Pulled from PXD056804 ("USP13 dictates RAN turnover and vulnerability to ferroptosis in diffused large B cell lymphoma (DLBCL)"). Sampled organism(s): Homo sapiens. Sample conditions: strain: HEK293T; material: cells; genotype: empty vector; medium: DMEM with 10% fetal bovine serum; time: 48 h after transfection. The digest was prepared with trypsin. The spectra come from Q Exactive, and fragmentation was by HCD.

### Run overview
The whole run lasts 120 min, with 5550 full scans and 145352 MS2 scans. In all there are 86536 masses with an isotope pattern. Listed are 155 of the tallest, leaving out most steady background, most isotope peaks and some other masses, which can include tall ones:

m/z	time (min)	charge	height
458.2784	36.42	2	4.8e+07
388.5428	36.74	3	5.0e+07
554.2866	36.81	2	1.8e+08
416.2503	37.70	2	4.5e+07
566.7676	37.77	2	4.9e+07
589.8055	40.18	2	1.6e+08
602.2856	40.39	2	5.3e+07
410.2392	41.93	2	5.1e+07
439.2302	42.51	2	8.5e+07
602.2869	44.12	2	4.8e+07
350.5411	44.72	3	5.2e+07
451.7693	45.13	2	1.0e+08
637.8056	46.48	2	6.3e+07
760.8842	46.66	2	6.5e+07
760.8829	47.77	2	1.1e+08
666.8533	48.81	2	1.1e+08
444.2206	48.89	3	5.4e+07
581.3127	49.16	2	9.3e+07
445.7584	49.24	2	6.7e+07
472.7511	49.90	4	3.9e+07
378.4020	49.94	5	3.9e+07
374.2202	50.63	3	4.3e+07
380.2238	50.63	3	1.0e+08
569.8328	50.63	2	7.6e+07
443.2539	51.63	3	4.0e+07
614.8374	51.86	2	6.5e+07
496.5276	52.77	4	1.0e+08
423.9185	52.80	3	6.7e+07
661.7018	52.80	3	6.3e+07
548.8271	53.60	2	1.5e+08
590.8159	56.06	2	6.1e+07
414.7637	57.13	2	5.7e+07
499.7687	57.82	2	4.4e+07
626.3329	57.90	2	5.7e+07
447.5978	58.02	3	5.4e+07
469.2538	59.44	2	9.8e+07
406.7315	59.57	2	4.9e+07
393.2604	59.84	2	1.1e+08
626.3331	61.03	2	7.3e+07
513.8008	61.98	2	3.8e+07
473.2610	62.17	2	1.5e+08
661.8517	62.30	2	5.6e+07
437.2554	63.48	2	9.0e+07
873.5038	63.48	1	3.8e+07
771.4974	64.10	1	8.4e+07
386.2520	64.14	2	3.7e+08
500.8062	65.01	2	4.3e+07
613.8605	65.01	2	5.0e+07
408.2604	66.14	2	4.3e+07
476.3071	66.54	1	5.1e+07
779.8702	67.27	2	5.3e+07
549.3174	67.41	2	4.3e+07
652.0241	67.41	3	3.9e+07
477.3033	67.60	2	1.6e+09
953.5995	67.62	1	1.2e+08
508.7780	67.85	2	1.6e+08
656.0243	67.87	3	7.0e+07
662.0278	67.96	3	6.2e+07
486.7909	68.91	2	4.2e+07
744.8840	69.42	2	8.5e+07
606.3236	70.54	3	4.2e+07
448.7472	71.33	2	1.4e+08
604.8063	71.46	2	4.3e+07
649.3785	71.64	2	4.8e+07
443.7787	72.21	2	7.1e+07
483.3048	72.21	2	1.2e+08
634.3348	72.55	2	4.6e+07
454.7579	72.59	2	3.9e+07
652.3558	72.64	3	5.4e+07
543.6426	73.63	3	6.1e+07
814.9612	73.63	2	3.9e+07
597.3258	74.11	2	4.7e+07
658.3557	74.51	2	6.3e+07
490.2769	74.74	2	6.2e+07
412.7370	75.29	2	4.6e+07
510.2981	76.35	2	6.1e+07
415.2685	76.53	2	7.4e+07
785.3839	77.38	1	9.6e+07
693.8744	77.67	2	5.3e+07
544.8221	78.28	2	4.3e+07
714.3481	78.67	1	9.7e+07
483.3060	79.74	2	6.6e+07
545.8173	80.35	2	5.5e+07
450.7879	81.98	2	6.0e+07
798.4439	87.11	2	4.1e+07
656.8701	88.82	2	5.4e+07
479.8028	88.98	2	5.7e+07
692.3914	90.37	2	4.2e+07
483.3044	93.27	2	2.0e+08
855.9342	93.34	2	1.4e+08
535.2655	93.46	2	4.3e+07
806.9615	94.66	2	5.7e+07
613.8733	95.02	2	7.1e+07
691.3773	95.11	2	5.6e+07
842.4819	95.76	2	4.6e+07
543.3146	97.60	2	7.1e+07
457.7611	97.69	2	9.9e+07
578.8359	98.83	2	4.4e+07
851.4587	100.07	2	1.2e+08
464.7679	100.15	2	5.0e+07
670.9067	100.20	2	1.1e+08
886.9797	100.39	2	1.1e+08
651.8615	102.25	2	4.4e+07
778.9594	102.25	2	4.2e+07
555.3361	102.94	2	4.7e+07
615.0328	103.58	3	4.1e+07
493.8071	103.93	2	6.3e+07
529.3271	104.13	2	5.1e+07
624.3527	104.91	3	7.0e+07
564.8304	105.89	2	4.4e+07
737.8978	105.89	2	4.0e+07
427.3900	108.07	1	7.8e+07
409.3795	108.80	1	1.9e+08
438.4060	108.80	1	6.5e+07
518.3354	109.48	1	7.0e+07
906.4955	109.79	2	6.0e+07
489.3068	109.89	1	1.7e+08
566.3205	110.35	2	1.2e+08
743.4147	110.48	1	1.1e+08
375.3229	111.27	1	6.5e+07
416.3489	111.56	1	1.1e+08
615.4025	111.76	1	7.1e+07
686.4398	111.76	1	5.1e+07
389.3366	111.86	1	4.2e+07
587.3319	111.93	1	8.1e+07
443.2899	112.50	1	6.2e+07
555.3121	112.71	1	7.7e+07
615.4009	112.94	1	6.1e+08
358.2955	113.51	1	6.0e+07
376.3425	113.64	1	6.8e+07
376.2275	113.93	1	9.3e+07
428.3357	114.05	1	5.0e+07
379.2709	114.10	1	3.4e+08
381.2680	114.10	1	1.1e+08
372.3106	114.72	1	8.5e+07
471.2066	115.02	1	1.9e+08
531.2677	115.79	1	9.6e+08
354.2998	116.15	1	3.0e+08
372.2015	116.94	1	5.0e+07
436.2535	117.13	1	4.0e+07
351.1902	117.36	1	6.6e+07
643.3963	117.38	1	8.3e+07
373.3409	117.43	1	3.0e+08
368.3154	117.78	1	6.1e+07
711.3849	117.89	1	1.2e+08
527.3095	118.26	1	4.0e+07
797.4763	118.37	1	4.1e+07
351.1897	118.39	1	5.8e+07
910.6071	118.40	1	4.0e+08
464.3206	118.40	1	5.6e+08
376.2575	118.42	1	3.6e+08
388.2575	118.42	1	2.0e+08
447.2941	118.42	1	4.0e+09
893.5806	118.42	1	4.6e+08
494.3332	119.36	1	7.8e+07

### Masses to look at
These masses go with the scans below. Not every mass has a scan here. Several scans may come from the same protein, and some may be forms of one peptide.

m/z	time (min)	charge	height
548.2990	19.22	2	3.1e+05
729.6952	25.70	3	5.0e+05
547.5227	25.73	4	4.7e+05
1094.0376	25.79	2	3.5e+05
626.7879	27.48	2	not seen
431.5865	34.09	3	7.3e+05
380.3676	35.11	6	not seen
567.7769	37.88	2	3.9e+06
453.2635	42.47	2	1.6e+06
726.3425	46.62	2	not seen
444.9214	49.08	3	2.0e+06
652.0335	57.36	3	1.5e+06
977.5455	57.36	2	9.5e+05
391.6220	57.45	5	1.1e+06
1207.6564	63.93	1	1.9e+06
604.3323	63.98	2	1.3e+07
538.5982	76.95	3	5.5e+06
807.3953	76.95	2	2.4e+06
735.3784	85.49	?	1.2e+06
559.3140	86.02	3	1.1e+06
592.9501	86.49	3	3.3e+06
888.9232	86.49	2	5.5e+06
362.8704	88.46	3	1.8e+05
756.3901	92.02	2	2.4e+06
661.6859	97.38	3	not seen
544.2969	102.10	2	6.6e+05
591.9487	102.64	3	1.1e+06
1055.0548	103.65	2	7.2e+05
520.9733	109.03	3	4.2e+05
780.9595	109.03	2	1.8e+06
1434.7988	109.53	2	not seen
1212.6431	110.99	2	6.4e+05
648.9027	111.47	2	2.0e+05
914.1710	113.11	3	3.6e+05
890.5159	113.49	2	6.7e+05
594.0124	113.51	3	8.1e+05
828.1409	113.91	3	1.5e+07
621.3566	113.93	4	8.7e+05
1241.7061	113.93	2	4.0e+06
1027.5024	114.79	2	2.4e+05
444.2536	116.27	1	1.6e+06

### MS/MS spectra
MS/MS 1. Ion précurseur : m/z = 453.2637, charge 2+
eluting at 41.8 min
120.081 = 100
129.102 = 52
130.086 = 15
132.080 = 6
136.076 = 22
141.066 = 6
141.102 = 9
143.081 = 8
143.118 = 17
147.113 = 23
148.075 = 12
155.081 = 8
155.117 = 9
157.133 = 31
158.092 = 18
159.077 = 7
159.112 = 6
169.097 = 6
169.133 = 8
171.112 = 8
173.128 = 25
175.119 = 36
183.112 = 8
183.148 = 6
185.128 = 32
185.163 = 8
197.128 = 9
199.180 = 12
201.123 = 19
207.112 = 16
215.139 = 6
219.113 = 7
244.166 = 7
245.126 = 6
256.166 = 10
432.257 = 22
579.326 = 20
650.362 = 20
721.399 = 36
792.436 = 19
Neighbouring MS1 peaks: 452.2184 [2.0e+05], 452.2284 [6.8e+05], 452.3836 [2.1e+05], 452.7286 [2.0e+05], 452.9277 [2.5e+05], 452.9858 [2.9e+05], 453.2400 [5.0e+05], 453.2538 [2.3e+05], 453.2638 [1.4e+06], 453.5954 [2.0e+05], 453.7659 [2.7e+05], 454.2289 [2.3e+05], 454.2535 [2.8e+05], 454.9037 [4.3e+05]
Best hit: LAAAFAVSR
Match confidence: probable
Alternative assignments: -
Fragment matches:
immonium F 120.081
y7 721.399
y1 175.119
b2 185.128
a2 157.133
y4 432.257
y5 579.326
y6 650.362
y8 792.436
y1-NH3 158.092
AV-CO internal 143.118
b3 256.166
AA internal 143.081
AV internal 171.112
AF internal 219.113
y2-NH3 245.126

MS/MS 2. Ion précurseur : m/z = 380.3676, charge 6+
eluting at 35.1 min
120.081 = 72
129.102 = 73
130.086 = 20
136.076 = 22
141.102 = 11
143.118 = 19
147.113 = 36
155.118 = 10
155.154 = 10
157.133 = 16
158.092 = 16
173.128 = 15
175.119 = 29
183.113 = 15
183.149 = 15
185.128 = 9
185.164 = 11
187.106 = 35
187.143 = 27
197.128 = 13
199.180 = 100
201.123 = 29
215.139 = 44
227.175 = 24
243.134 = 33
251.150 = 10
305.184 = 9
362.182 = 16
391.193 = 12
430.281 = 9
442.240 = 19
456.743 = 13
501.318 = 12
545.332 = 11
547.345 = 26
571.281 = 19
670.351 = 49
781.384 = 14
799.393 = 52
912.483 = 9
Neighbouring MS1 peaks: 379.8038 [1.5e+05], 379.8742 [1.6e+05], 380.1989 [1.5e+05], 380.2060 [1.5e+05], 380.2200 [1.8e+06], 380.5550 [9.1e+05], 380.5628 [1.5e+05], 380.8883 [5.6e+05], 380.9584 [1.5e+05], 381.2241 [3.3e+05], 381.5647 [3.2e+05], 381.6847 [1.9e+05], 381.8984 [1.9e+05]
Best hit: no reliable match

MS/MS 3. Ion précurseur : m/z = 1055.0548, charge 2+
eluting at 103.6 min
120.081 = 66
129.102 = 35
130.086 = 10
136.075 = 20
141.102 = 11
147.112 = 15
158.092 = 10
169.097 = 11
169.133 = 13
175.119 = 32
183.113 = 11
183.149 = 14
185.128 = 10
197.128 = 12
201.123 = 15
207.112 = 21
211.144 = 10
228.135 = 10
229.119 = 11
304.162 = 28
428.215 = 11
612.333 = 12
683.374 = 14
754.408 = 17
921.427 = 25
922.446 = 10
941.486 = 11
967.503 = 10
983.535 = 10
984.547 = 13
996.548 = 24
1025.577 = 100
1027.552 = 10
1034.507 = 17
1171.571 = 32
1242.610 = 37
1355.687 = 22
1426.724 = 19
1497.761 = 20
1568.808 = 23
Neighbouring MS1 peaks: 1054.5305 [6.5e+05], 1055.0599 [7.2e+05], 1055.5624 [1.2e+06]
Best hit: GAVEALAAALAHISGATSVDQ(+0.98)R
Match confidence: confident
Alternative assignments: -
Fragment matches:
y12 1242.610
y1 175.119
y11 1171.571
y2 304.162
y9 921.427
y16 1568.808
y13 1355.687
y15 1497.761
y14 1426.724
y10 1034.507
b9 754.408
IS internal 201.123
b8 683.374
b7 612.333
VE internal 229.119
IS-H2O internal 183.113
y19^2+ 941.486
b5 428.215
b3 228.135
y1-NH3 158.092
AL internal 185.128

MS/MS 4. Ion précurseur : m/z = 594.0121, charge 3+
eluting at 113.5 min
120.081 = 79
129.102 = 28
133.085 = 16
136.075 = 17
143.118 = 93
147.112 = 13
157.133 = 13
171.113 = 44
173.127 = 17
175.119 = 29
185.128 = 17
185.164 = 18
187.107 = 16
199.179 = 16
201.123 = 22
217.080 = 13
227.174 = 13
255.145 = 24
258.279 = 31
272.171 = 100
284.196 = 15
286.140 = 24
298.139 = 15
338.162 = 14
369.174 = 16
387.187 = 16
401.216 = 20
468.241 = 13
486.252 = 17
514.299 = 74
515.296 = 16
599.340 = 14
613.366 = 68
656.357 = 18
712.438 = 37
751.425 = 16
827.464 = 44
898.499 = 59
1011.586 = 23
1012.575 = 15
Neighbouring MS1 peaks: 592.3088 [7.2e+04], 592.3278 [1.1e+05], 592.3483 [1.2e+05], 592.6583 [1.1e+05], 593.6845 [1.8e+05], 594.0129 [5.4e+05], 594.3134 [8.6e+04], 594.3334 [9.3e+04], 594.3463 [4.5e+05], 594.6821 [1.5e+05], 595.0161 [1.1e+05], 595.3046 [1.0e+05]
Best hit: GLDTVVALLADVVLQ(+0.98)PR
Match confidence: confident
Alternative assignments: -
Fragment matches:
y2 272.171
a2 143.118
y4 514.299
y5 613.366
y8 898.499
b2 171.113
y7 827.464
y6 712.438
y1 175.119
y2-NH3 255.145
b3 286.140
y9 1011.586
TV internal 201.123
y3 401.216
b7 656.357
AL internal 185.128
TV-CO internal 173.127
b5 486.252
b4 387.187
b4-H2O 369.174
LL-CO internal 199.179
y4 iso1 515.296
VAL internal 284.196
y9 iso1 1012.575
AL-CO internal 157.133
LL internal 227.174
b5-H2O 468.241
DT internal 217.080

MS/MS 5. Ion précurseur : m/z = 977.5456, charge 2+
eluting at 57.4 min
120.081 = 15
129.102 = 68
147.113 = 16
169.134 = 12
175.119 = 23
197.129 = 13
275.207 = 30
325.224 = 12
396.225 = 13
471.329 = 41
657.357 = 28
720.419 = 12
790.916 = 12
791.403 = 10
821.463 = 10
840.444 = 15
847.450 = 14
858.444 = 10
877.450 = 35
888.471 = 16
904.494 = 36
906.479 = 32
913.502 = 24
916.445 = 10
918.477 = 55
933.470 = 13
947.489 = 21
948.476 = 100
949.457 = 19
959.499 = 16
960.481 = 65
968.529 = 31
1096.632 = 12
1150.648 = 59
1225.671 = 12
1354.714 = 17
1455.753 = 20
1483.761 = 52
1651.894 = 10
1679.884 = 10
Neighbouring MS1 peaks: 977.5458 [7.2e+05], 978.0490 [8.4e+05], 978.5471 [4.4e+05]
Best hit: RGFVFITFKEEEPVKK
Match confidence: confident
Alternative assignments: -
Fragment matches:
y1-H2O 129.102
b12 1483.761
y4 471.329
b15^2+ 904.494
b8 968.529
y2 275.207
a12 1455.753
b11 1354.714
y1 147.113
b14^2+ 840.444
immonium F 120.081
b9 1096.632
PVK internal 325.224
b6 720.419
b13^2+ 790.916
b10 1225.671
b14 1679.884
a14 1651.894
b7 821.463

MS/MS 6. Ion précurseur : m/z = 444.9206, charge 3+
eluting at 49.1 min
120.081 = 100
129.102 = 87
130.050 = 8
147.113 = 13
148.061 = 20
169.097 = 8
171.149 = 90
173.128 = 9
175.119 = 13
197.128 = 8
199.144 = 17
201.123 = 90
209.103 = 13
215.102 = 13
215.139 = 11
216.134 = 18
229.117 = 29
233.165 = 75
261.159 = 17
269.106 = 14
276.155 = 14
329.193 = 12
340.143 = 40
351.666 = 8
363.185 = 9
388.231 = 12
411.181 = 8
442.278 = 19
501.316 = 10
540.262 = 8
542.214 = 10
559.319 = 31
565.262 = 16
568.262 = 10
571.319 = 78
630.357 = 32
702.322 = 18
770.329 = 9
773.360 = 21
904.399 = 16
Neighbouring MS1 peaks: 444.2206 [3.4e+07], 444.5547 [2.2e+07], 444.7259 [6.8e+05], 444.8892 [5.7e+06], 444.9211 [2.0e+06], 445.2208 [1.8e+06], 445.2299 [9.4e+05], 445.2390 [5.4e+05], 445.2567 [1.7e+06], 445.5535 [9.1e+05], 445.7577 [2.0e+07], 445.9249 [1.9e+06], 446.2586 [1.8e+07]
Best hit: ISQLEMARQKK isolated at M+1
Match confidence: confident
Alternative assignments: -
Fragment matches:
b2 201.123
y1-H2O 129.102
b5 571.319
b7 773.360
b4 442.278
b6 702.322
y1 147.113
b3 329.193
a2 173.128

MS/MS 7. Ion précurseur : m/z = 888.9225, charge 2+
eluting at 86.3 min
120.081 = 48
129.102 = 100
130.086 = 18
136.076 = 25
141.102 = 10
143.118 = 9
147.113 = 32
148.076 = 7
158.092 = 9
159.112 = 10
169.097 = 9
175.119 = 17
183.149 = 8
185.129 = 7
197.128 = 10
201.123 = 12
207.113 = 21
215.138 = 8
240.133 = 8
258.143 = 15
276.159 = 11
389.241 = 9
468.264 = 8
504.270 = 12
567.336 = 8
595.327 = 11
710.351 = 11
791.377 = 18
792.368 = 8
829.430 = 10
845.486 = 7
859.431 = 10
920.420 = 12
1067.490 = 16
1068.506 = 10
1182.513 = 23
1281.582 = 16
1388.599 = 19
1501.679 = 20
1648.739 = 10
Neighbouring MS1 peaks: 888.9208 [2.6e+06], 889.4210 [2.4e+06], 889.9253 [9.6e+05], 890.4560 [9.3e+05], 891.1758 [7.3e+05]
Best hit: KFGYVDFESAEDLEK
Match confidence: confident
Alternative assignments: -
Fragment matches:
y1-H2O 129.102
immonium F 120.081
y1 147.113
immonium Y 136.076
y10 1182.513
b13 1501.679
b12 1388.599
y1-NH3 130.086
y7 791.377
y9 1067.490
y11 1281.582
y2-H2O 258.143
y8 920.420
y4 504.270
y2 276.159
b5 595.327
b6 710.351
y14 1648.739
y9 iso1 1068.506
y3 389.241
a5 567.336
y7 iso1 792.368

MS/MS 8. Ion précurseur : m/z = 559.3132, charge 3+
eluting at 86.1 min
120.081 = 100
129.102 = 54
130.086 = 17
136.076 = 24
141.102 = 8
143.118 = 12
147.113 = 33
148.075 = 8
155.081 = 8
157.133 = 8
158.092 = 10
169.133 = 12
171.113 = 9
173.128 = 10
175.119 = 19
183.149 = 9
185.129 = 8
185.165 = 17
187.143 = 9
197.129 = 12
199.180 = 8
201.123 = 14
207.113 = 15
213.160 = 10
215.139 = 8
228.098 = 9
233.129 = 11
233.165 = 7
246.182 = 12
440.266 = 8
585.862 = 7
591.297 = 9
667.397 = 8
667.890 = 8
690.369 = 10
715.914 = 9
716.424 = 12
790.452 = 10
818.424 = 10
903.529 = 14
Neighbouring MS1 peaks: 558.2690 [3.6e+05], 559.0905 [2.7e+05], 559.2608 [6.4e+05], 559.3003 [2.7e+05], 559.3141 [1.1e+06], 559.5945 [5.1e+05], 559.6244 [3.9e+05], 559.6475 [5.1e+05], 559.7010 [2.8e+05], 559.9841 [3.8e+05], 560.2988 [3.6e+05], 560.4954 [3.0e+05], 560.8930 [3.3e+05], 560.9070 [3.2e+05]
Best hit: GSTPYGGVKLEDLIVK
Match confidence: probable
Alternative assignments: -
Fragment matches:
y1-H2O 129.102
y1 147.113
immonium Y 136.076
y1-NH3 130.086
y6 716.424
y2 246.182
b3-H2O 228.098
y13^2+ 715.914
y12^2+ 667.397
y12^2+ iso1 667.890
y11^2+ 585.862

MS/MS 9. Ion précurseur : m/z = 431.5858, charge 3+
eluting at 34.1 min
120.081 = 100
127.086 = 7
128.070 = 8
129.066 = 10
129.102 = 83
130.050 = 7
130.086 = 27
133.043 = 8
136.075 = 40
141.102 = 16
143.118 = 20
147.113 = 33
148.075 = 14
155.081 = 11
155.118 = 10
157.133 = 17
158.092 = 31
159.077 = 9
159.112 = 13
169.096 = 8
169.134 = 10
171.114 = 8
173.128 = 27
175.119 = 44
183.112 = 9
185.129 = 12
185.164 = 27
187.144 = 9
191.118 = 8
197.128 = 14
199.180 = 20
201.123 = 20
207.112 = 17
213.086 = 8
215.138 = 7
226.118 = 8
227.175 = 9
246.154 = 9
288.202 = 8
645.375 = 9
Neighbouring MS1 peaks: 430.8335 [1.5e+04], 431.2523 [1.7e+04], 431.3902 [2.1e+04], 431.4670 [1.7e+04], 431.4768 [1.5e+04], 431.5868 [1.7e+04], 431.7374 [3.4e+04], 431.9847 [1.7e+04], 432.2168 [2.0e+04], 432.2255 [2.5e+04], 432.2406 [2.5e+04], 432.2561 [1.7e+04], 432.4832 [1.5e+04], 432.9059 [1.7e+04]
Best hit: IASLAATGLHPGGK
Match confidence: possible
Alternative assignments: EARKYASNLLK, unlikely
Fragment matches for the leading candidate:
y1-H2O 129.102
y1 147.113
y1-NH3 130.086
a2 157.133
b2 185.129

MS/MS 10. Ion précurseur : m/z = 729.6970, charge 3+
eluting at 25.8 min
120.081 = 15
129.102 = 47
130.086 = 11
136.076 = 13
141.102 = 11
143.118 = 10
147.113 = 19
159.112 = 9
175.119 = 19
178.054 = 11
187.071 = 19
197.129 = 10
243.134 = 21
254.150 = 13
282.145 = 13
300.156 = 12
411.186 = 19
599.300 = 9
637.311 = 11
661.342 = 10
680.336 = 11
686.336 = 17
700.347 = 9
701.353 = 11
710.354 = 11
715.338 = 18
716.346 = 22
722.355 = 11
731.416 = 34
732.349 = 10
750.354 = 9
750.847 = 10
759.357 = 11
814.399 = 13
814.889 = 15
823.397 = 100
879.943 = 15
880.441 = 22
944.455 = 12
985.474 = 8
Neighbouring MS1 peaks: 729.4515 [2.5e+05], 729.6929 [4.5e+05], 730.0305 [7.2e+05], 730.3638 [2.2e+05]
Best hit: EGLELPEDEEEKKKQEEK
Match confidence: probable
Alternative assignments: -
Fragment matches:
y13^2+ 823.397
y1-H2O 129.102
y14^2+ iso1 880.441
LE internal 243.134
b4-H2O 411.186
y1 147.113
b2 187.071
y13-NH3^2+ 814.889
y14^2+ 879.943
b3-H2O 282.145
y13-H2O^2+ 814.399
b3 300.156
y15^2+ 944.455
y11-H2O^2+ 701.353
y1-NH3 130.086
y11^2+ 710.354
y5 661.342
b7-H2O 750.354

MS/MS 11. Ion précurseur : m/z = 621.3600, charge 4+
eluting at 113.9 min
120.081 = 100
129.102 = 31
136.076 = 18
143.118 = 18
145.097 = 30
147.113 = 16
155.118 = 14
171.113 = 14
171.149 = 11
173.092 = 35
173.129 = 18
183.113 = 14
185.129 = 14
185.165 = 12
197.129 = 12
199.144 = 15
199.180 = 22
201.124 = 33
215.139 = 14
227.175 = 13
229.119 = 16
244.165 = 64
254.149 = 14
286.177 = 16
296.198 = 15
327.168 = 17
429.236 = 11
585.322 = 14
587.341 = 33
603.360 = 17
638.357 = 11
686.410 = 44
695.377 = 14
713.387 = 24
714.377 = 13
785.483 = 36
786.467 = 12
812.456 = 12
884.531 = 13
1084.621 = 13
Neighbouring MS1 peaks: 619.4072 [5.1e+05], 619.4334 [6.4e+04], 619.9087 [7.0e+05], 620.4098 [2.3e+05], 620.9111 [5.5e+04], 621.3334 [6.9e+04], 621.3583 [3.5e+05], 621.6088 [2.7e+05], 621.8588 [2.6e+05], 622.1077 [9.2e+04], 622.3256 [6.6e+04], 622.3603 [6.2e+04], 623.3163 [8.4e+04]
Best hit: TALLDAAGVASLLTTAEVVVTEIPK
Match confidence: confident
Alternative assignments: -
Fragment matches:
y2 244.165
y6 686.410
y7 785.483
b2 173.092
y5 587.341
SL internal 201.124
y1-H2O 129.102
a2 145.097
b8 713.387
LL-CO internal 199.180
VA-CO internal 143.118
SL-CO internal 173.129
y1 147.113
LD internal 229.119
b3 286.177
VV internal 199.144
SL-H2O internal 183.113
VA internal 171.113
b8-H2O 695.377
LT internal 215.139
AL internal 185.129
b6 585.322
LL internal 227.175
y8 884.531
y10 1084.621
b9 812.456
LT-H2O internal 197.129
VV-CO internal 171.149
VVTE internal 429.236
b7-H2O 638.357

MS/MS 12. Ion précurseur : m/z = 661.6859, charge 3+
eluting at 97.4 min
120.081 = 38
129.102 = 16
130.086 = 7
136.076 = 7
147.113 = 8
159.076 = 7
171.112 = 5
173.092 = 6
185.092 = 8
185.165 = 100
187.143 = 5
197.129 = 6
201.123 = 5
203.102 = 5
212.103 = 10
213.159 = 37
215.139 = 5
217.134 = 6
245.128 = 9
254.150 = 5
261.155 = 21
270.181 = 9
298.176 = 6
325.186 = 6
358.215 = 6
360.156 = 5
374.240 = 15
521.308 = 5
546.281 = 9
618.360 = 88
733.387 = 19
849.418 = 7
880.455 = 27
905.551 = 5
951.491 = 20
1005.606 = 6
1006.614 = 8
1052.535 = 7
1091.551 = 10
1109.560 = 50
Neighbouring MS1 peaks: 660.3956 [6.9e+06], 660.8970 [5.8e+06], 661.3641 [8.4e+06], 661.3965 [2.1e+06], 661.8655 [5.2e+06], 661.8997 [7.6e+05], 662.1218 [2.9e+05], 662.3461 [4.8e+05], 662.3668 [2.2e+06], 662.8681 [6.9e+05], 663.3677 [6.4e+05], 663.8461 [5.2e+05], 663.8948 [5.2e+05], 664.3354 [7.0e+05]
Best hit: LFLAGYELTPTMRDINK isolated at M+1
Match confidence: possible
Alternative assignments: LFLAGYELTPTMRDIN(+0.98)K, unlikely
Fragment matches for the leading candidate:
immonium F 120.081
b2 261.155
y1-H2O 129.102
b3 374.240
y4^2+ 245.128
y1 147.113
y1-NH3 130.086
immonium Y 136.076

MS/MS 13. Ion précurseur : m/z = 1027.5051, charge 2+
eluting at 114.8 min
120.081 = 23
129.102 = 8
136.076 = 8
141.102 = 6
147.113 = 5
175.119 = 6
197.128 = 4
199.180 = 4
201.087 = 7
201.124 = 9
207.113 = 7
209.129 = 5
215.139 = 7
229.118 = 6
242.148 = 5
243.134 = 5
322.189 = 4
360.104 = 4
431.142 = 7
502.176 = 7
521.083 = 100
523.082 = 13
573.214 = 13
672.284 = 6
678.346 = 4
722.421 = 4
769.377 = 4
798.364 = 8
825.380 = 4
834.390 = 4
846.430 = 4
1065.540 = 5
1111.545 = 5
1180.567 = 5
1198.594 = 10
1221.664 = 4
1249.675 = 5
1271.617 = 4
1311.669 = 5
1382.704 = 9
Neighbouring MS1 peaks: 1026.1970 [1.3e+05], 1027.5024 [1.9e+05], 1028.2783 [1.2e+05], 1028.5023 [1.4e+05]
Best hit: DDEAAAVALSSLIHALDDLD
Match confidence: probable
Alternative assignments: -
Fragment matches:
b6 573.214
y11 1198.594
y13 1382.704
y7 798.364
b4 431.142
b5 502.176
y2-H2O 229.118
b7 672.284
AAV internal 242.148
y12 1311.669
y10 1111.545
y11-H2O 1180.567
b3 360.104
IHA internal 322.189

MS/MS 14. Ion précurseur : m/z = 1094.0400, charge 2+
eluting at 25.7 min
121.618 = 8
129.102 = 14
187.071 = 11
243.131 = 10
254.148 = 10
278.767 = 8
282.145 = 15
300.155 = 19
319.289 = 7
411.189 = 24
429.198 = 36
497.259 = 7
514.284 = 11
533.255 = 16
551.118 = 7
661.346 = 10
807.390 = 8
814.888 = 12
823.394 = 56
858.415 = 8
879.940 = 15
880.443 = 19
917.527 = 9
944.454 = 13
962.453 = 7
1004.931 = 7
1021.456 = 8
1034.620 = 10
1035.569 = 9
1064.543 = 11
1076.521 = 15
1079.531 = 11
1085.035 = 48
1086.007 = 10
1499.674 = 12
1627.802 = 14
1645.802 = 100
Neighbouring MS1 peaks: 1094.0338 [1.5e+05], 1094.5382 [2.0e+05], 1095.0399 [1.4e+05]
Same neutral mass as scan 10, in a different charge state and at about the same time. Recurring here: that scan's b2, b3, y5, y13^2+, y14^2+ and y15^2+.
Best hit: EGLELPEDEEEKKKQEEK
Match confidence: probable
Alternative assignments: -
Fragment matches:
y13 1645.802
y13^2+ 823.394
prec-H2O^2+ 1085.035
b4 429.198
b4-H2O 411.189
b3 300.155
y14^2+ iso1 880.443
y4 533.255
y14^2+ 879.940
b3-H2O 282.145
y13-H2O 1627.802
y1-H2O 129.102
y15^2+ 944.454
y13-NH3^2+ 814.888
b2 187.071
LE internal 243.131
y5 661.346
y7 917.527

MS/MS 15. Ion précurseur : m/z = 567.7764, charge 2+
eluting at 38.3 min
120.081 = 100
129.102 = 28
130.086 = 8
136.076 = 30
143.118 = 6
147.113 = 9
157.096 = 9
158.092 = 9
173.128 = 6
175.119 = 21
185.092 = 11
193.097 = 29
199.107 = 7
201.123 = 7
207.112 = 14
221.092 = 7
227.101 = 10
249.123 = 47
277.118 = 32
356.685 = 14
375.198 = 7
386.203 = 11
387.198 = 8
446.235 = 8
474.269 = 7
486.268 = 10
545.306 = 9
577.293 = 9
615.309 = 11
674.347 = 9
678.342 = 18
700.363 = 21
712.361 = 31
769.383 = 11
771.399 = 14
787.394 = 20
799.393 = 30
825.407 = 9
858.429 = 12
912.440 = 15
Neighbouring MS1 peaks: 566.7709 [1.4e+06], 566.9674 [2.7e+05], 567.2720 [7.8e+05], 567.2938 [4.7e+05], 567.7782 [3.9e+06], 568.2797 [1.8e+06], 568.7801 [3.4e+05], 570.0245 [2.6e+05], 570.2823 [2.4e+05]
Best hit: FESPEVAERA
Match confidence: confident
Alternative assignments: -
Fragment matches:
immonium F 120.081
a2 249.123
b2 277.118
y7 771.399
y8 858.429
y7^2+ 386.203
y6 674.347
y5 545.306
y4 446.235
y3 375.198

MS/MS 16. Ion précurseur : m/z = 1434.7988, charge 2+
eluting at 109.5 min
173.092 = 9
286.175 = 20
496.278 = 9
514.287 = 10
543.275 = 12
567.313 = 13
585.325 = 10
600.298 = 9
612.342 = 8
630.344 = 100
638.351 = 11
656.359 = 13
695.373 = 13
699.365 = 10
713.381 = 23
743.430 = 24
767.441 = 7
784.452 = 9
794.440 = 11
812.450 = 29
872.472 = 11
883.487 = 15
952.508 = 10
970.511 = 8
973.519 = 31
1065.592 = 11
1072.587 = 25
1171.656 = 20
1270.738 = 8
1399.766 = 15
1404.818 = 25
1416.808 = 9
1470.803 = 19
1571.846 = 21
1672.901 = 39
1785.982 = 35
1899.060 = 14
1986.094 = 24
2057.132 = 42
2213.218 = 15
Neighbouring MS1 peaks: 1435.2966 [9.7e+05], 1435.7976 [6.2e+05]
Compared with scan 11, this peptide measures about 386.17 Da heavier. Shared peaks include that scan's b2, b3, b6, b8 and b9. Shifted by that mass: scan 11's y2 to 630.344 (y5 here), y5 to 973.519 (y8 here), y6 to 1072.587 (y9 here), y7 to 1171.656 (y10 here), y10 to 1470.803 (y13 here).
Best hit: TALLDAAGVASLLTTAEVVVTEIPKEEK
Match confidence: confident
Alternative assignments: -
Fragment matches:
y5 630.344
y19 2057.132
y15 1672.901
y16 1785.982
y8 973.519
b9 812.450
y9 1072.587
y18 1986.094
y6 743.430
b8 713.381
y14 1571.846
y10 1171.656
b3 286.175
y13 1470.803
y21 2213.218
b10 883.487
y12 1399.766
y17 1899.060
b8-H2O 695.373
b7 656.359
b6-H2O 567.313
y7 872.472
b7-H2O 638.351
b12-H2O 1065.592
b9-H2O 794.440
b6 585.325
b5 514.287
b11-H2O 952.508
b5-H2O 496.278
b2 173.092
a9 784.452
b11 970.511

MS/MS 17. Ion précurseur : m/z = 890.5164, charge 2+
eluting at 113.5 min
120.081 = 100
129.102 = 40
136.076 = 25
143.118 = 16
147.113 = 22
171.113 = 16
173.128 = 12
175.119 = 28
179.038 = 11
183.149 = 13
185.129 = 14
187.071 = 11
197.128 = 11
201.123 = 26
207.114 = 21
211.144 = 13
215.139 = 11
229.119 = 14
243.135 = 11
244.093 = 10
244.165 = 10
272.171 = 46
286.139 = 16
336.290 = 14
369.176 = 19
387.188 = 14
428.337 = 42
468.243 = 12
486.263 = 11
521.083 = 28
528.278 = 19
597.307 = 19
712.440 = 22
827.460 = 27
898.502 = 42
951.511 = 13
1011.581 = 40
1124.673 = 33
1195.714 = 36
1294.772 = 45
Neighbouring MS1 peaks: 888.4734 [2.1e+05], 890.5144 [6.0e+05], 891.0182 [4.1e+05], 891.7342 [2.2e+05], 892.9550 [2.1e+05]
The same neutral mass as scan 4, in a different charge state and at about the same time. The peaks in common include that scan's b4, b5, y1, y2, y6, y7, y8 and y9.
Best hit: GLDTVVALLADVVLQ(+0.98)PR
Match confidence: probable
Alternative assignments: -
Fragment matches:
y2 272.171
y12 1294.772
y8 898.502
y9 1011.581
y11 1195.714
y10 1124.673
y1 175.119
y7 827.460
TV internal 201.123
y6 712.440
b4-H2O 369.176
a2 143.118
b3 286.139
b2 171.113
AL internal 185.129
LD internal 229.119
b4 387.188
TV-CO internal 173.128
b5-H2O 468.243
LQ(+0.98)-CO internal 215.139
AD internal 187.071
b5 486.263
LQ(+0.98) internal 243.135

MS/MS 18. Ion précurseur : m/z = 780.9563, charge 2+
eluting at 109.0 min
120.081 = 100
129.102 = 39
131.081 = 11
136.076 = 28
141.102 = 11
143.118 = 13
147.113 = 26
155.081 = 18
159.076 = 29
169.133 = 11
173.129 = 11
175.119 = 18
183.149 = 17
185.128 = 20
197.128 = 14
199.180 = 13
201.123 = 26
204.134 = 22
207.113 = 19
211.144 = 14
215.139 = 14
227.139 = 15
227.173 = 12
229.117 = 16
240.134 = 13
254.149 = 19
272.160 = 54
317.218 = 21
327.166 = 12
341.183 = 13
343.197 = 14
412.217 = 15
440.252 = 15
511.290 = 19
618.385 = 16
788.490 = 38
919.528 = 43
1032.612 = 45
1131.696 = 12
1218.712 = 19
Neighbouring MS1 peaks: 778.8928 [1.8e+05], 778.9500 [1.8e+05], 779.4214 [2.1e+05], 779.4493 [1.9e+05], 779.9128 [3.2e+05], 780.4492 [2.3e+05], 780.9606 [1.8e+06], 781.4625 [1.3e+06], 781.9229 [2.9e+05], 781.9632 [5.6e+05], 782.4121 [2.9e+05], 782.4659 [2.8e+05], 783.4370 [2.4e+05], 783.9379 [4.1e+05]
Best hit: SALASVIMGLSTILGK
Match confidence: confident
Alternative assignments: -
Fragment matches:
b3 272.160
y10 1032.612
y9 919.528
y1-H2O 129.102
y8 788.490
b2 159.076
y1 147.113
LS internal 201.123
y2 204.134
y3 317.218
AL internal 185.128
y12 1218.712
b3-H2O 254.149
b6-H2O 511.290
y6 618.385
b5-H2O 412.217
TI-H2O internal 197.128
b4 343.197
TI internal 215.139
IL-CO internal 199.180
IL internal 227.173
a2 131.081
LS-CO internal 173.129

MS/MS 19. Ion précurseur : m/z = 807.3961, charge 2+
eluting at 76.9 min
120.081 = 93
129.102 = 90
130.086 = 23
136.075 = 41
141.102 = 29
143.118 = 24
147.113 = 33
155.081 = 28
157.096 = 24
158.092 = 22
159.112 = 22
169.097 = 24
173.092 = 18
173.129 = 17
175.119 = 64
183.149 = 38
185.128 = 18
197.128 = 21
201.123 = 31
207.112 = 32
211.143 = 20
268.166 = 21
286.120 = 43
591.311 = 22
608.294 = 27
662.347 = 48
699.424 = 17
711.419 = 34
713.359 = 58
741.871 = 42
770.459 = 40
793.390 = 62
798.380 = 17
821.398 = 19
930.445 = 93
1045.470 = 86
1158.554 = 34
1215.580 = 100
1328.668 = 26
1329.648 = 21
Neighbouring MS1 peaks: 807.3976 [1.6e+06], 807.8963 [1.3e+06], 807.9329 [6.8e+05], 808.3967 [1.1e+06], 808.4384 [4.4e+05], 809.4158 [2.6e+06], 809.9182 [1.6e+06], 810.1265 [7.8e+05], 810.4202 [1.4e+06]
Best hit: MGPLGLDHMASSIER
Match confidence: confident
Alternative assignments: -
Fragment matches:
y11 1215.580
y8 930.445
y9 1045.470
y1 175.119
y7 793.390
y13^2+ 713.359
y6 662.347
b3 286.120
y14^2+ 741.871
PL-CO internal 183.149
y10 1158.554
SI internal 201.123
GP internal 155.081
y11^2+ 608.294
y12 1328.668
y1-NH3 158.092
y5 591.311
GPL internal 268.166
PL internal 211.143
b8 821.398
SI-CO internal 173.129
prec-H2O^2+ 798.380

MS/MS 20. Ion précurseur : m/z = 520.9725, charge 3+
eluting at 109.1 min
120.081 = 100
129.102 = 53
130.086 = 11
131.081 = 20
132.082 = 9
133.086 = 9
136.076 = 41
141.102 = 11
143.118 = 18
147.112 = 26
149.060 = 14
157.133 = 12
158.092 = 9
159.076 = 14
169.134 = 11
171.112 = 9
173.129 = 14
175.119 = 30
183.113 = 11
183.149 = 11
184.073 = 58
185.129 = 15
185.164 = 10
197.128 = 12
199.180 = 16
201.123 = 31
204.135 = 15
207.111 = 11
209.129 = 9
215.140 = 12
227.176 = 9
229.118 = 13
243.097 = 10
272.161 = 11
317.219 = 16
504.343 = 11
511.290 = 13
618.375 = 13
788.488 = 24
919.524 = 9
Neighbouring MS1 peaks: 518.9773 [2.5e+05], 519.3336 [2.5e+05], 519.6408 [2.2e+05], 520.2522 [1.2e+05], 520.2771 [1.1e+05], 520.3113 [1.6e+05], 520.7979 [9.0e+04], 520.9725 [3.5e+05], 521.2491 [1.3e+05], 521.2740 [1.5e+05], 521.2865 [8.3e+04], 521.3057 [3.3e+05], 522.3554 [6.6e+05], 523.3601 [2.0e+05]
Same neutral mass as scan 18, in a different charge state and at about the same time. Shared peaks include scan 18's b2, b3, y1, y2, y3, y6, y8 and y9.
Best hit: SALASVIMGLSTILGK
Match confidence: confident
Alternative assignments: -
Fragment matches:
y1-H2O 129.102
y1 147.112
y8 788.488
a2 131.081
y3 317.219
y2 204.135
b2 159.076
b6-H2O 511.290
y6 618.375
y1-NH3 130.086
b3 272.161
y9 919.524

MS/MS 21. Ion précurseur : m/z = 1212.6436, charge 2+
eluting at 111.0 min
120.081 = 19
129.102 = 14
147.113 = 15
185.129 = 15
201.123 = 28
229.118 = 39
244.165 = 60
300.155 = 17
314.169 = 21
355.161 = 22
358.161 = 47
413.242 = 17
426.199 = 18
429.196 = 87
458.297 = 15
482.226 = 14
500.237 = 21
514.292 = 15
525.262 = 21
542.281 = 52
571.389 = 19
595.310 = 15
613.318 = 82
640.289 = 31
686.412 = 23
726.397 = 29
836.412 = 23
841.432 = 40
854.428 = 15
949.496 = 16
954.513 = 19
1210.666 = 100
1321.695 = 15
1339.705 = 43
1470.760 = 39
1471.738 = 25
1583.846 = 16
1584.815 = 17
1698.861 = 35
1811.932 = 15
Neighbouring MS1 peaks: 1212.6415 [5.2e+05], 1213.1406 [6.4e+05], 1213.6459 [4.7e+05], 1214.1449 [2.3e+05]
Best hit: N(+0.98)LEALALDLMEPEQAVDLTLPK
Match confidence: confident
Alternative assignments: -
Fragment matches:
y11 1210.666
b4 429.196
b6 613.318
y2 244.165
b5 542.281
b3 358.161
y12 1339.705
b8 841.432
y13 1470.760
b2 229.118
y15 1698.861
PEQAVD internal 640.289
b7 726.397
a2 201.123
y6 686.412
PEQ internal 355.161
b5-NH3 525.262
LEA internal 314.169
y5 571.389
b9 954.513
PEQA internal 426.199
LALD internal 413.242
ALD internal 300.155
y14 1583.846
a5 514.292
b6-H2O 595.310
y16 1811.932
AL internal 185.129
y4 458.297
y1 147.113
y12-H2O 1321.695
y1-H2O 129.102

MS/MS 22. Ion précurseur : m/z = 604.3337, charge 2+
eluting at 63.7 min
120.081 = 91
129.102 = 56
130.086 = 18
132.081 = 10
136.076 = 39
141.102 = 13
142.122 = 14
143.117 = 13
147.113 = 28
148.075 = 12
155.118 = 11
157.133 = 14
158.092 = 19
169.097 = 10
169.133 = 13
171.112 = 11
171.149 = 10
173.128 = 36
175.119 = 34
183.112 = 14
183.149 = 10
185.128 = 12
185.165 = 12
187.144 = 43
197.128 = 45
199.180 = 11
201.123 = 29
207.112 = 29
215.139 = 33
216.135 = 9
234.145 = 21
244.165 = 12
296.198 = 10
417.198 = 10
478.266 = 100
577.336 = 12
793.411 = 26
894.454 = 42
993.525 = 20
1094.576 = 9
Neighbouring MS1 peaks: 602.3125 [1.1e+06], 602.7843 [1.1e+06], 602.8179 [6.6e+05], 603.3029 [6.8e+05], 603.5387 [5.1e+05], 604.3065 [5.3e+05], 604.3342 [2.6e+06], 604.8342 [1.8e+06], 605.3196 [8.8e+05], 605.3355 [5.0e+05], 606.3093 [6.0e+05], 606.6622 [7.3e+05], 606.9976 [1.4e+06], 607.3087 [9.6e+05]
Best hit: ITVTSEVPFSK
Match confidence: confident
Alternative assignments: -
Fragment matches:
y4 478.266
immonium F 120.081
y1-H2O 129.102
b2-H2O 197.128
a2 187.144
y8 894.454
TV-CO internal 173.128
b2 215.139
TV internal 201.123
y1 147.113
y7 793.411
y2 234.145
y9 993.525
y1-NH3 130.086
TV-H2O internal 183.112
y5 577.336
b3-H2O 296.198
VTSE internal 417.198
y10 1094.576
y2-H2O 216.135

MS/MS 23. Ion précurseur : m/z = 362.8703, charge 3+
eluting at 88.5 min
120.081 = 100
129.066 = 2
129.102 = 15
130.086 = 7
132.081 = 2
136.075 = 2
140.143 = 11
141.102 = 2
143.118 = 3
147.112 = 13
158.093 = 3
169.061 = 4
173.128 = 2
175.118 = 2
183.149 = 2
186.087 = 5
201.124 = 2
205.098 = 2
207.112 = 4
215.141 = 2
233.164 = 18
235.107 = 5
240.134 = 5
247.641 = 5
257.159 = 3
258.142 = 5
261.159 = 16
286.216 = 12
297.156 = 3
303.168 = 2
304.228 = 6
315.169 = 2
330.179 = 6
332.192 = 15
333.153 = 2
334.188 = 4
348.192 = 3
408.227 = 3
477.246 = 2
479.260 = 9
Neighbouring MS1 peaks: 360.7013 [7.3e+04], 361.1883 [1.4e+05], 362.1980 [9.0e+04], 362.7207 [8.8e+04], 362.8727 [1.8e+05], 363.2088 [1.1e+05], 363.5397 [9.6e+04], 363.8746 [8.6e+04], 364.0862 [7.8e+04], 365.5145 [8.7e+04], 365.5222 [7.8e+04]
Best hit: FLFSLFGQK
Match confidence: confident
Alternative assignments: -
Fragment matches:
immonium F 120.081
a2 233.164
b2 261.159
y3 332.192
y1-H2O 129.102
y1 147.112
y4 479.260
y1-NH3 130.086
LFS-H2O internal 330.179
y2-NH3 258.142
GQ internal 186.087
FS internal 235.107
y4^2+ 240.134
FS-CO internal 207.112
y2-H2O 257.159
LFS internal 348.192
GQ-CO internal 158.093
b3 408.227
y3-NH3 315.169
SL-CO internal 173.128
SL internal 201.124
FG internal 205.098
b4-H2O 477.246
FGQ internal 333.153

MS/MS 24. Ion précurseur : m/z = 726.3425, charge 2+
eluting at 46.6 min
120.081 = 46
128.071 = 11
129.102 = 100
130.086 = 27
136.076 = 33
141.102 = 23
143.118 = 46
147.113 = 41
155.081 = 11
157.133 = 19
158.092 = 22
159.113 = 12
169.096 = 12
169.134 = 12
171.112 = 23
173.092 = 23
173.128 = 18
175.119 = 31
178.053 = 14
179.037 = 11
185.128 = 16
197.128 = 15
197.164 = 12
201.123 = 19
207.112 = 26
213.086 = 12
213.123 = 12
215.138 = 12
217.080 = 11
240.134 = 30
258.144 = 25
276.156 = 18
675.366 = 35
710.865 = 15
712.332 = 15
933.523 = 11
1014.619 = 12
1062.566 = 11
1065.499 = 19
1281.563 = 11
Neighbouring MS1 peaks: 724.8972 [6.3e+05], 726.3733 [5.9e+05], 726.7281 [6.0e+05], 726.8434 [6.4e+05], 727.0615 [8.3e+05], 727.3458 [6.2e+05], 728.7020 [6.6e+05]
Best hit: GLSEDTTEETLKE
Match confidence: probable
Alternative assignments: -
Fragment matches:
a2 143.118
b3-H2O 240.134
b3 258.144
b2 171.112
y9 1065.499
y2 276.156
y11 1281.563

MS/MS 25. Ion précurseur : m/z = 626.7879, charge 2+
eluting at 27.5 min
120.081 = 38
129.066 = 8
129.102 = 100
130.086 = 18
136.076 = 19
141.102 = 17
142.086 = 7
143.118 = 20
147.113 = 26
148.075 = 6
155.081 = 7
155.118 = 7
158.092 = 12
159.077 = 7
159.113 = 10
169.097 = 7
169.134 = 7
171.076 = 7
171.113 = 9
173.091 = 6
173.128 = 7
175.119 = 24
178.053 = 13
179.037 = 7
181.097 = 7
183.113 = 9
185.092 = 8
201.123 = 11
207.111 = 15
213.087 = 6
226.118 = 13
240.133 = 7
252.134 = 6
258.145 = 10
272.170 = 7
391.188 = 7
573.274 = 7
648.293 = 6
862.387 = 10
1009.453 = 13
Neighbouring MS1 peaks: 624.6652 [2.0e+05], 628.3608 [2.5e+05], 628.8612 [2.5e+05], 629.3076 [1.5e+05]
Best hit: N(+0.98)KFDVDAADEK
Match confidence: probable
Alternative assignments: NKFDVDAADEK isolated at M+1, unlikely
Fragment matches for the leading candidate:
y1-H2O 129.102
immonium F 120.081
y1 147.113
y1-NH3 130.086
y9 1009.453
b2-H2O 226.118
y2-H2O 258.145
b8 862.387
b3 391.188
y6 648.293

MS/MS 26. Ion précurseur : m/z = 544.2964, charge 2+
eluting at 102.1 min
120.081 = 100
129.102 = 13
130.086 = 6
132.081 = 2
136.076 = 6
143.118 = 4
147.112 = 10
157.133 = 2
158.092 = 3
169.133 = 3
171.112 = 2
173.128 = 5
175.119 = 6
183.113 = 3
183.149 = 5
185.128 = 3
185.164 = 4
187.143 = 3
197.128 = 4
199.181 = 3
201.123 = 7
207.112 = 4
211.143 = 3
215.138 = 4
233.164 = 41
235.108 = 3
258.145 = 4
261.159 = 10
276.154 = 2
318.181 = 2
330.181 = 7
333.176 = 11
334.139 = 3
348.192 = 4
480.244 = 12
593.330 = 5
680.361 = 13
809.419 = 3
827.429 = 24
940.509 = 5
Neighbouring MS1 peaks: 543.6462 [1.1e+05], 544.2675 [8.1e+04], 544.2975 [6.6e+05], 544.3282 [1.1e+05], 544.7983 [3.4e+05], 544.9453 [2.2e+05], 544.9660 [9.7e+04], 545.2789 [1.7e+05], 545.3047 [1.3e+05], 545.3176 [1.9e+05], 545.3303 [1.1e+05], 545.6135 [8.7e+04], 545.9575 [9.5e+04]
Against scan 23, this peptide measures about 0.99 Da heavier. Recurring here: that scan's b2 and y1. Moved by the same mass: scan 23's y3 to 333.176, y4 to 480.244.
Best hit: FLFSLFGQ(+0.98)K
Match confidence: confident
Alternative assignments: -
Fragment matches:
immonium F 120.081
a2 233.164
y7 827.429
y1-H2O 129.102
y6 680.361
y4 480.244
y3 333.176
y1 147.112
b2 261.159
SL internal 201.123
LFS-H2O internal 330.181
y1-NH3 130.086
y5 593.330
SL-CO internal 173.128
y8 940.509
y2-H2O 258.145
FS-CO internal 207.112
LFS internal 348.192
FS internal 235.108
SL-H2O internal 183.113
FGQ(+0.98) internal 334.139
y7-H2O 809.419
y2 276.154
LFG internal 318.181

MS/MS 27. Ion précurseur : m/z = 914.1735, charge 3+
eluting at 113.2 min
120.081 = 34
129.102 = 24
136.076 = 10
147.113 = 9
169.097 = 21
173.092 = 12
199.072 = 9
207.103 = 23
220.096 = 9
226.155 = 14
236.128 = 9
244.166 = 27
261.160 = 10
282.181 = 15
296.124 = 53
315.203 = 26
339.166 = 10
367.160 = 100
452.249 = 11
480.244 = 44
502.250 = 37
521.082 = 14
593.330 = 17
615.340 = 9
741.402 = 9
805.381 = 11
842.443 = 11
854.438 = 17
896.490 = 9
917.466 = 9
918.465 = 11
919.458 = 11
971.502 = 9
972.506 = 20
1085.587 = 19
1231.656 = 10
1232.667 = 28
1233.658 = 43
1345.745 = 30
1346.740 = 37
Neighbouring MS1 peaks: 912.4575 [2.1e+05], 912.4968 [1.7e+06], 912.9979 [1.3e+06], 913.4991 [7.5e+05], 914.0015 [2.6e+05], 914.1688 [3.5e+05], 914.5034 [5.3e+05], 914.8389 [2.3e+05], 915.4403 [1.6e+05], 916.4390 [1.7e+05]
Compared with scan 16, the neutral mass is about 128.08 Da lighter. Shared peaks include scan 16's b2. Shifted by that mass: scan 16's y5 to 502.250 (y4 here), y6 to 615.340 (y5 here).
Best hit: TALLDAAGVASLLTTAEVVVTEIPKEE
Match confidence: possible
Alternative assignments: -
Fragment matches:
y4 502.250
b25^2+ 1232.667
b2 173.092
y5 615.340

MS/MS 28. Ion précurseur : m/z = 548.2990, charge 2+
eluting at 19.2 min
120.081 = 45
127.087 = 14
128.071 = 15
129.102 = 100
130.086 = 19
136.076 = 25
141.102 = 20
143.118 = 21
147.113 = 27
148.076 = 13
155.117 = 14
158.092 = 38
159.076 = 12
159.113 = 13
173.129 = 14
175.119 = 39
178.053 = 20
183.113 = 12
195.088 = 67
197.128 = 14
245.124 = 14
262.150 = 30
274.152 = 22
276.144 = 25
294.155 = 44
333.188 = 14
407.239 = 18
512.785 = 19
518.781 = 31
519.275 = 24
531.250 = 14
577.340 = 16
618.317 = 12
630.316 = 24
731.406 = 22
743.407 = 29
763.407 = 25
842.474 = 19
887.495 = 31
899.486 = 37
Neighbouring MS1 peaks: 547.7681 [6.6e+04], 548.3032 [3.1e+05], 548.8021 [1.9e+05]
Best hit: HGVIVAADSRA
Match confidence: confident
Alternative assignments: -
Fragment matches:
b2 195.088
b3 294.155
b8 763.407
b3-H2O 276.144
b4 407.239
b6 577.340
y3 333.188

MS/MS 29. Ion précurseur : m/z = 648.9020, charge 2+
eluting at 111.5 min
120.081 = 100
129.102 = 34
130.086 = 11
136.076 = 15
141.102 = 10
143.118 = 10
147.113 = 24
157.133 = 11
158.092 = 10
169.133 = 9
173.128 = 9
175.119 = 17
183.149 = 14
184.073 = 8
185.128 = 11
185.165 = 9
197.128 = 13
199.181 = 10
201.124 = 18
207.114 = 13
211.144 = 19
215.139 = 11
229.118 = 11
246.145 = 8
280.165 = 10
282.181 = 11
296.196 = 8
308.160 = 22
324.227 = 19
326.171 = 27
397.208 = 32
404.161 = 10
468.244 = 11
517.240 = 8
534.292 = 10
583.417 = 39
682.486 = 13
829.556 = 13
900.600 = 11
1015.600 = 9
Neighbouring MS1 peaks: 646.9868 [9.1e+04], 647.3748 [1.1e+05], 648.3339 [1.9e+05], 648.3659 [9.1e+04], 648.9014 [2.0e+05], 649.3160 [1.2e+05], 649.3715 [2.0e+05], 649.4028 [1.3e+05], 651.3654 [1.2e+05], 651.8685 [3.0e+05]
Best hit: (-17.03)-QTLAAFVPLLLK
Match confidence: confident
Alternative assignments: -
Fragment matches:
immonium F 120.081
y5 583.417
y1-H2O 129.102
b4 397.208
b3 326.171
y1 147.113
b3-H2O 308.160
PLL internal 324.227
PL internal 211.144
PL-CO internal 183.149
y7 829.556
y6 682.486
VP internal 197.128
b5 468.244
LA-CO internal 157.133
y1-NH3 130.086
LA internal 185.128
TL internal 215.139
y8 900.600
VP-CO internal 169.133

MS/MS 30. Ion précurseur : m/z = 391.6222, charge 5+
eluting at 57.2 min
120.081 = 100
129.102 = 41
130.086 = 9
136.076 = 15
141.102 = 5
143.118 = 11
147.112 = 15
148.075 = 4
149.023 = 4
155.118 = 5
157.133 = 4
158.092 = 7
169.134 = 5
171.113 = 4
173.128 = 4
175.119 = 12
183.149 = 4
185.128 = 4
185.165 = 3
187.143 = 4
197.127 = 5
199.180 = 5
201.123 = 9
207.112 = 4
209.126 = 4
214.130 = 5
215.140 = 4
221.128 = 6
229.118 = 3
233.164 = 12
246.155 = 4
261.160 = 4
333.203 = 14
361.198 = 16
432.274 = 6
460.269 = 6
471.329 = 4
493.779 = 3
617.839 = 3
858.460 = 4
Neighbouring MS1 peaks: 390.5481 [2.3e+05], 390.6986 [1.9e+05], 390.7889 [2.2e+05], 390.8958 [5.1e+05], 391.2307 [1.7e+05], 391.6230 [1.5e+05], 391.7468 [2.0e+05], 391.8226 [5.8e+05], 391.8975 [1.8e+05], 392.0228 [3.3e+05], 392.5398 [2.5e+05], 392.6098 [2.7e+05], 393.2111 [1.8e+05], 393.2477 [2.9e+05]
Best hit: RGFVFITFKEEEPVKK
Match confidence: confident
Alternative assignments: -
Fragment matches:
immonium F 120.081
y1-H2O 129.102
b3 361.198
y1 147.112
a3 333.203
FI-CO internal 233.164
y1-NH3 130.086
b4 460.269
a4 432.274
PV internal 197.127
b2 214.130
PV-CO internal 169.134
IT internal 215.140
FI internal 261.160
y4 471.329
y7 858.460
IT-CO internal 187.143
y8^2+ 493.779
y10^2+ 617.839

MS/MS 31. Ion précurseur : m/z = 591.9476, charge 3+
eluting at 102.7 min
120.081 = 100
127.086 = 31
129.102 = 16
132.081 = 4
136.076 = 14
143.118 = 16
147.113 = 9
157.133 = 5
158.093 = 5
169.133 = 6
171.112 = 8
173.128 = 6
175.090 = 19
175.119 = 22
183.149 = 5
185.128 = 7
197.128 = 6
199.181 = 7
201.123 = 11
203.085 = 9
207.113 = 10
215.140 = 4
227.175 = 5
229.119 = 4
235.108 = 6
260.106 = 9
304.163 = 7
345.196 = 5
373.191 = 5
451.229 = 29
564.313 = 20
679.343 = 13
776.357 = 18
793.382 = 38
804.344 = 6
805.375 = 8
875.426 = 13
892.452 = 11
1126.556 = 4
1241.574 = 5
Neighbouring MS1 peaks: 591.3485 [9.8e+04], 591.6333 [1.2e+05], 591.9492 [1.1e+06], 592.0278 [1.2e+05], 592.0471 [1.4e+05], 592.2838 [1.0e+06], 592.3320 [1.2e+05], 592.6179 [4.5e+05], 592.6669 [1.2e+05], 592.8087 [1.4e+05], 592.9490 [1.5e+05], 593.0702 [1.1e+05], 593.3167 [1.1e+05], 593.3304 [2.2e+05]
Best hit: AMGIM(+15.99)NSFLNDIFER
Match confidence: confident
Alternative assignments: -
Fragment matches:
immonium F 120.081
y6 793.382
y3 451.229
y1 175.119
y4 564.313
a2 175.090
y6-NH3 776.357
GI-CO internal 143.118
y5 679.343
DI-CO internal 201.123
SF-CO internal 207.113
b3 260.106
b2 203.085
GI internal 171.112
y2 304.163
SF internal 235.108
a4 345.196
y1-NH3 158.093
b4 373.191
DI internal 229.119

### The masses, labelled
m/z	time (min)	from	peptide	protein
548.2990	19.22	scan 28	HGVIVAADSRA	PSMB5
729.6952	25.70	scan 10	EGLELPEDEEEKKKQEEK	HSP90AA1 (or a close relative)
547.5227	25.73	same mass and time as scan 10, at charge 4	EGLELPEDEEEKKKQEEK	HSP90AA1 (or a close relative)
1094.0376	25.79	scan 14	EGLELPEDEEEKKKQEEK	HSP90AA1 (or a close relative)
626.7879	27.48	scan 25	N(+0.98)KFDVDAADEK	XRN2
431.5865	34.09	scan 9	IASLAATGLHPGGK (only a guess)	PUM3, if the peptide is right
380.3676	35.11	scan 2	unknown	-
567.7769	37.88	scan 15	FESPEVAERA	HNRNPM
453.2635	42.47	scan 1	LAAAFAVSR	HADHB
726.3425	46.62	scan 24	GLSEDTTEETLKE	NCL
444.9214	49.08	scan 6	ISQLEMARQKK isolated at M+1	MSN
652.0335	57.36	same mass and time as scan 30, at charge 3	RGFVFITFKEEEPVKK	HNRNPAB
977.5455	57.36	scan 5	RGFVFITFKEEEPVKK	HNRNPAB
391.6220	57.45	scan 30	RGFVFITFKEEEPVKK	HNRNPAB
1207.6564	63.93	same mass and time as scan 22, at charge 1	ITVTSEVPFSK	RPL22
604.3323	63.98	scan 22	ITVTSEVPFSK	RPL22
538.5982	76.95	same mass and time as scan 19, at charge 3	MGPLGLDHMASSIER	HNRNPM
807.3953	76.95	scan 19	MGPLGLDHMASSIER	HNRNPM
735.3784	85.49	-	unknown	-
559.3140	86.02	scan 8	GSTPYGGVKLEDLIVK	ACAT1
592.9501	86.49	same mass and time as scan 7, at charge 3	KFGYVDFESAEDLEK	NCL
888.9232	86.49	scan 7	KFGYVDFESAEDLEK	NCL
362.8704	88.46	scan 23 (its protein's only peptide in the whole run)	FLFSLFGQK	AIMP2 (rests on one peptide)
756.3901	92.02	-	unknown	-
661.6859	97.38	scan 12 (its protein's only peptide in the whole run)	LFLAGYELTPTMRDINK isolated at M+1 (uncertain)	VPS26B, if the peptide is right (rests on one peptide)
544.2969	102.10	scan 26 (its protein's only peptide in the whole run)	FLFSLFGQ(+0.98)K	AIMP2 (rests on one peptide)
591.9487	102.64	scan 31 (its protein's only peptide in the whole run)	AMGIM(+15.99)NSFLNDIFER	H2BC20P (or a close relative) (rests on one peptide)
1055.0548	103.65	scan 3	GAVEALAAALAHISGATSVDQ(+0.98)R	DDX21
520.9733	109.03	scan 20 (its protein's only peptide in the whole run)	SALASVIMGLSTILGK	PPP2R1B (rests on one peptide)
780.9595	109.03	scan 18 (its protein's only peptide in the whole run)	SALASVIMGLSTILGK	PPP2R1B (rests on one peptide)
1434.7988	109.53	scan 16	TALLDAAGVASLLTTAEVVVTEIPKEEK	HSPD1
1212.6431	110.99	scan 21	N(+0.98)LEALALDLMEPEQAVDLTLPK	XRCC6
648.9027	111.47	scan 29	(-17.03)-QTLAAFVPLLLK	NCAPD2
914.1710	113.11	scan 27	TALLDAAGVASLLTTAEVVVTEIPKEE (uncertain)	HSPD1, if the peptide is right
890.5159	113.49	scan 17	GLDTVVALLADVVLQ(+0.98)PR	PMPCA
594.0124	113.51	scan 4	GLDTVVALLADVVLQ(+0.98)PR	PMPCA
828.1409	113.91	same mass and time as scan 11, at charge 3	TALLDAAGVASLLTTAEVVVTEIPK	HSPD1
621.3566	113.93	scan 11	TALLDAAGVASLLTTAEVVVTEIPK	HSPD1
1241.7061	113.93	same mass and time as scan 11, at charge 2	TALLDAAGVASLLTTAEVVVTEIPK	HSPD1
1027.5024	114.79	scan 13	DDEAAAVALSSLIHALDDLD	XRCC5
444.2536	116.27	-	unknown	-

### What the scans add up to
- Scans 7 and 24: 2 peptides of Nucleolin (NCL, P19338). These scans cover residues 348-362 and 578-590 of its 710 residues.
- Scans 11 and 16: 2 peptides of 60 kDa heat shock protein, mitochondrial (HSPD1, P10809). These scans cover residues 527-554 of its 573 residues. Scan 27 may belong here too.
- Scans 15 and 19: 2 peptides of Heterogeneous nuclear ribonucleoprotein M (HNRNPM, P52272). These scans cover residues 457-471 and 699-708 of its 730 residues.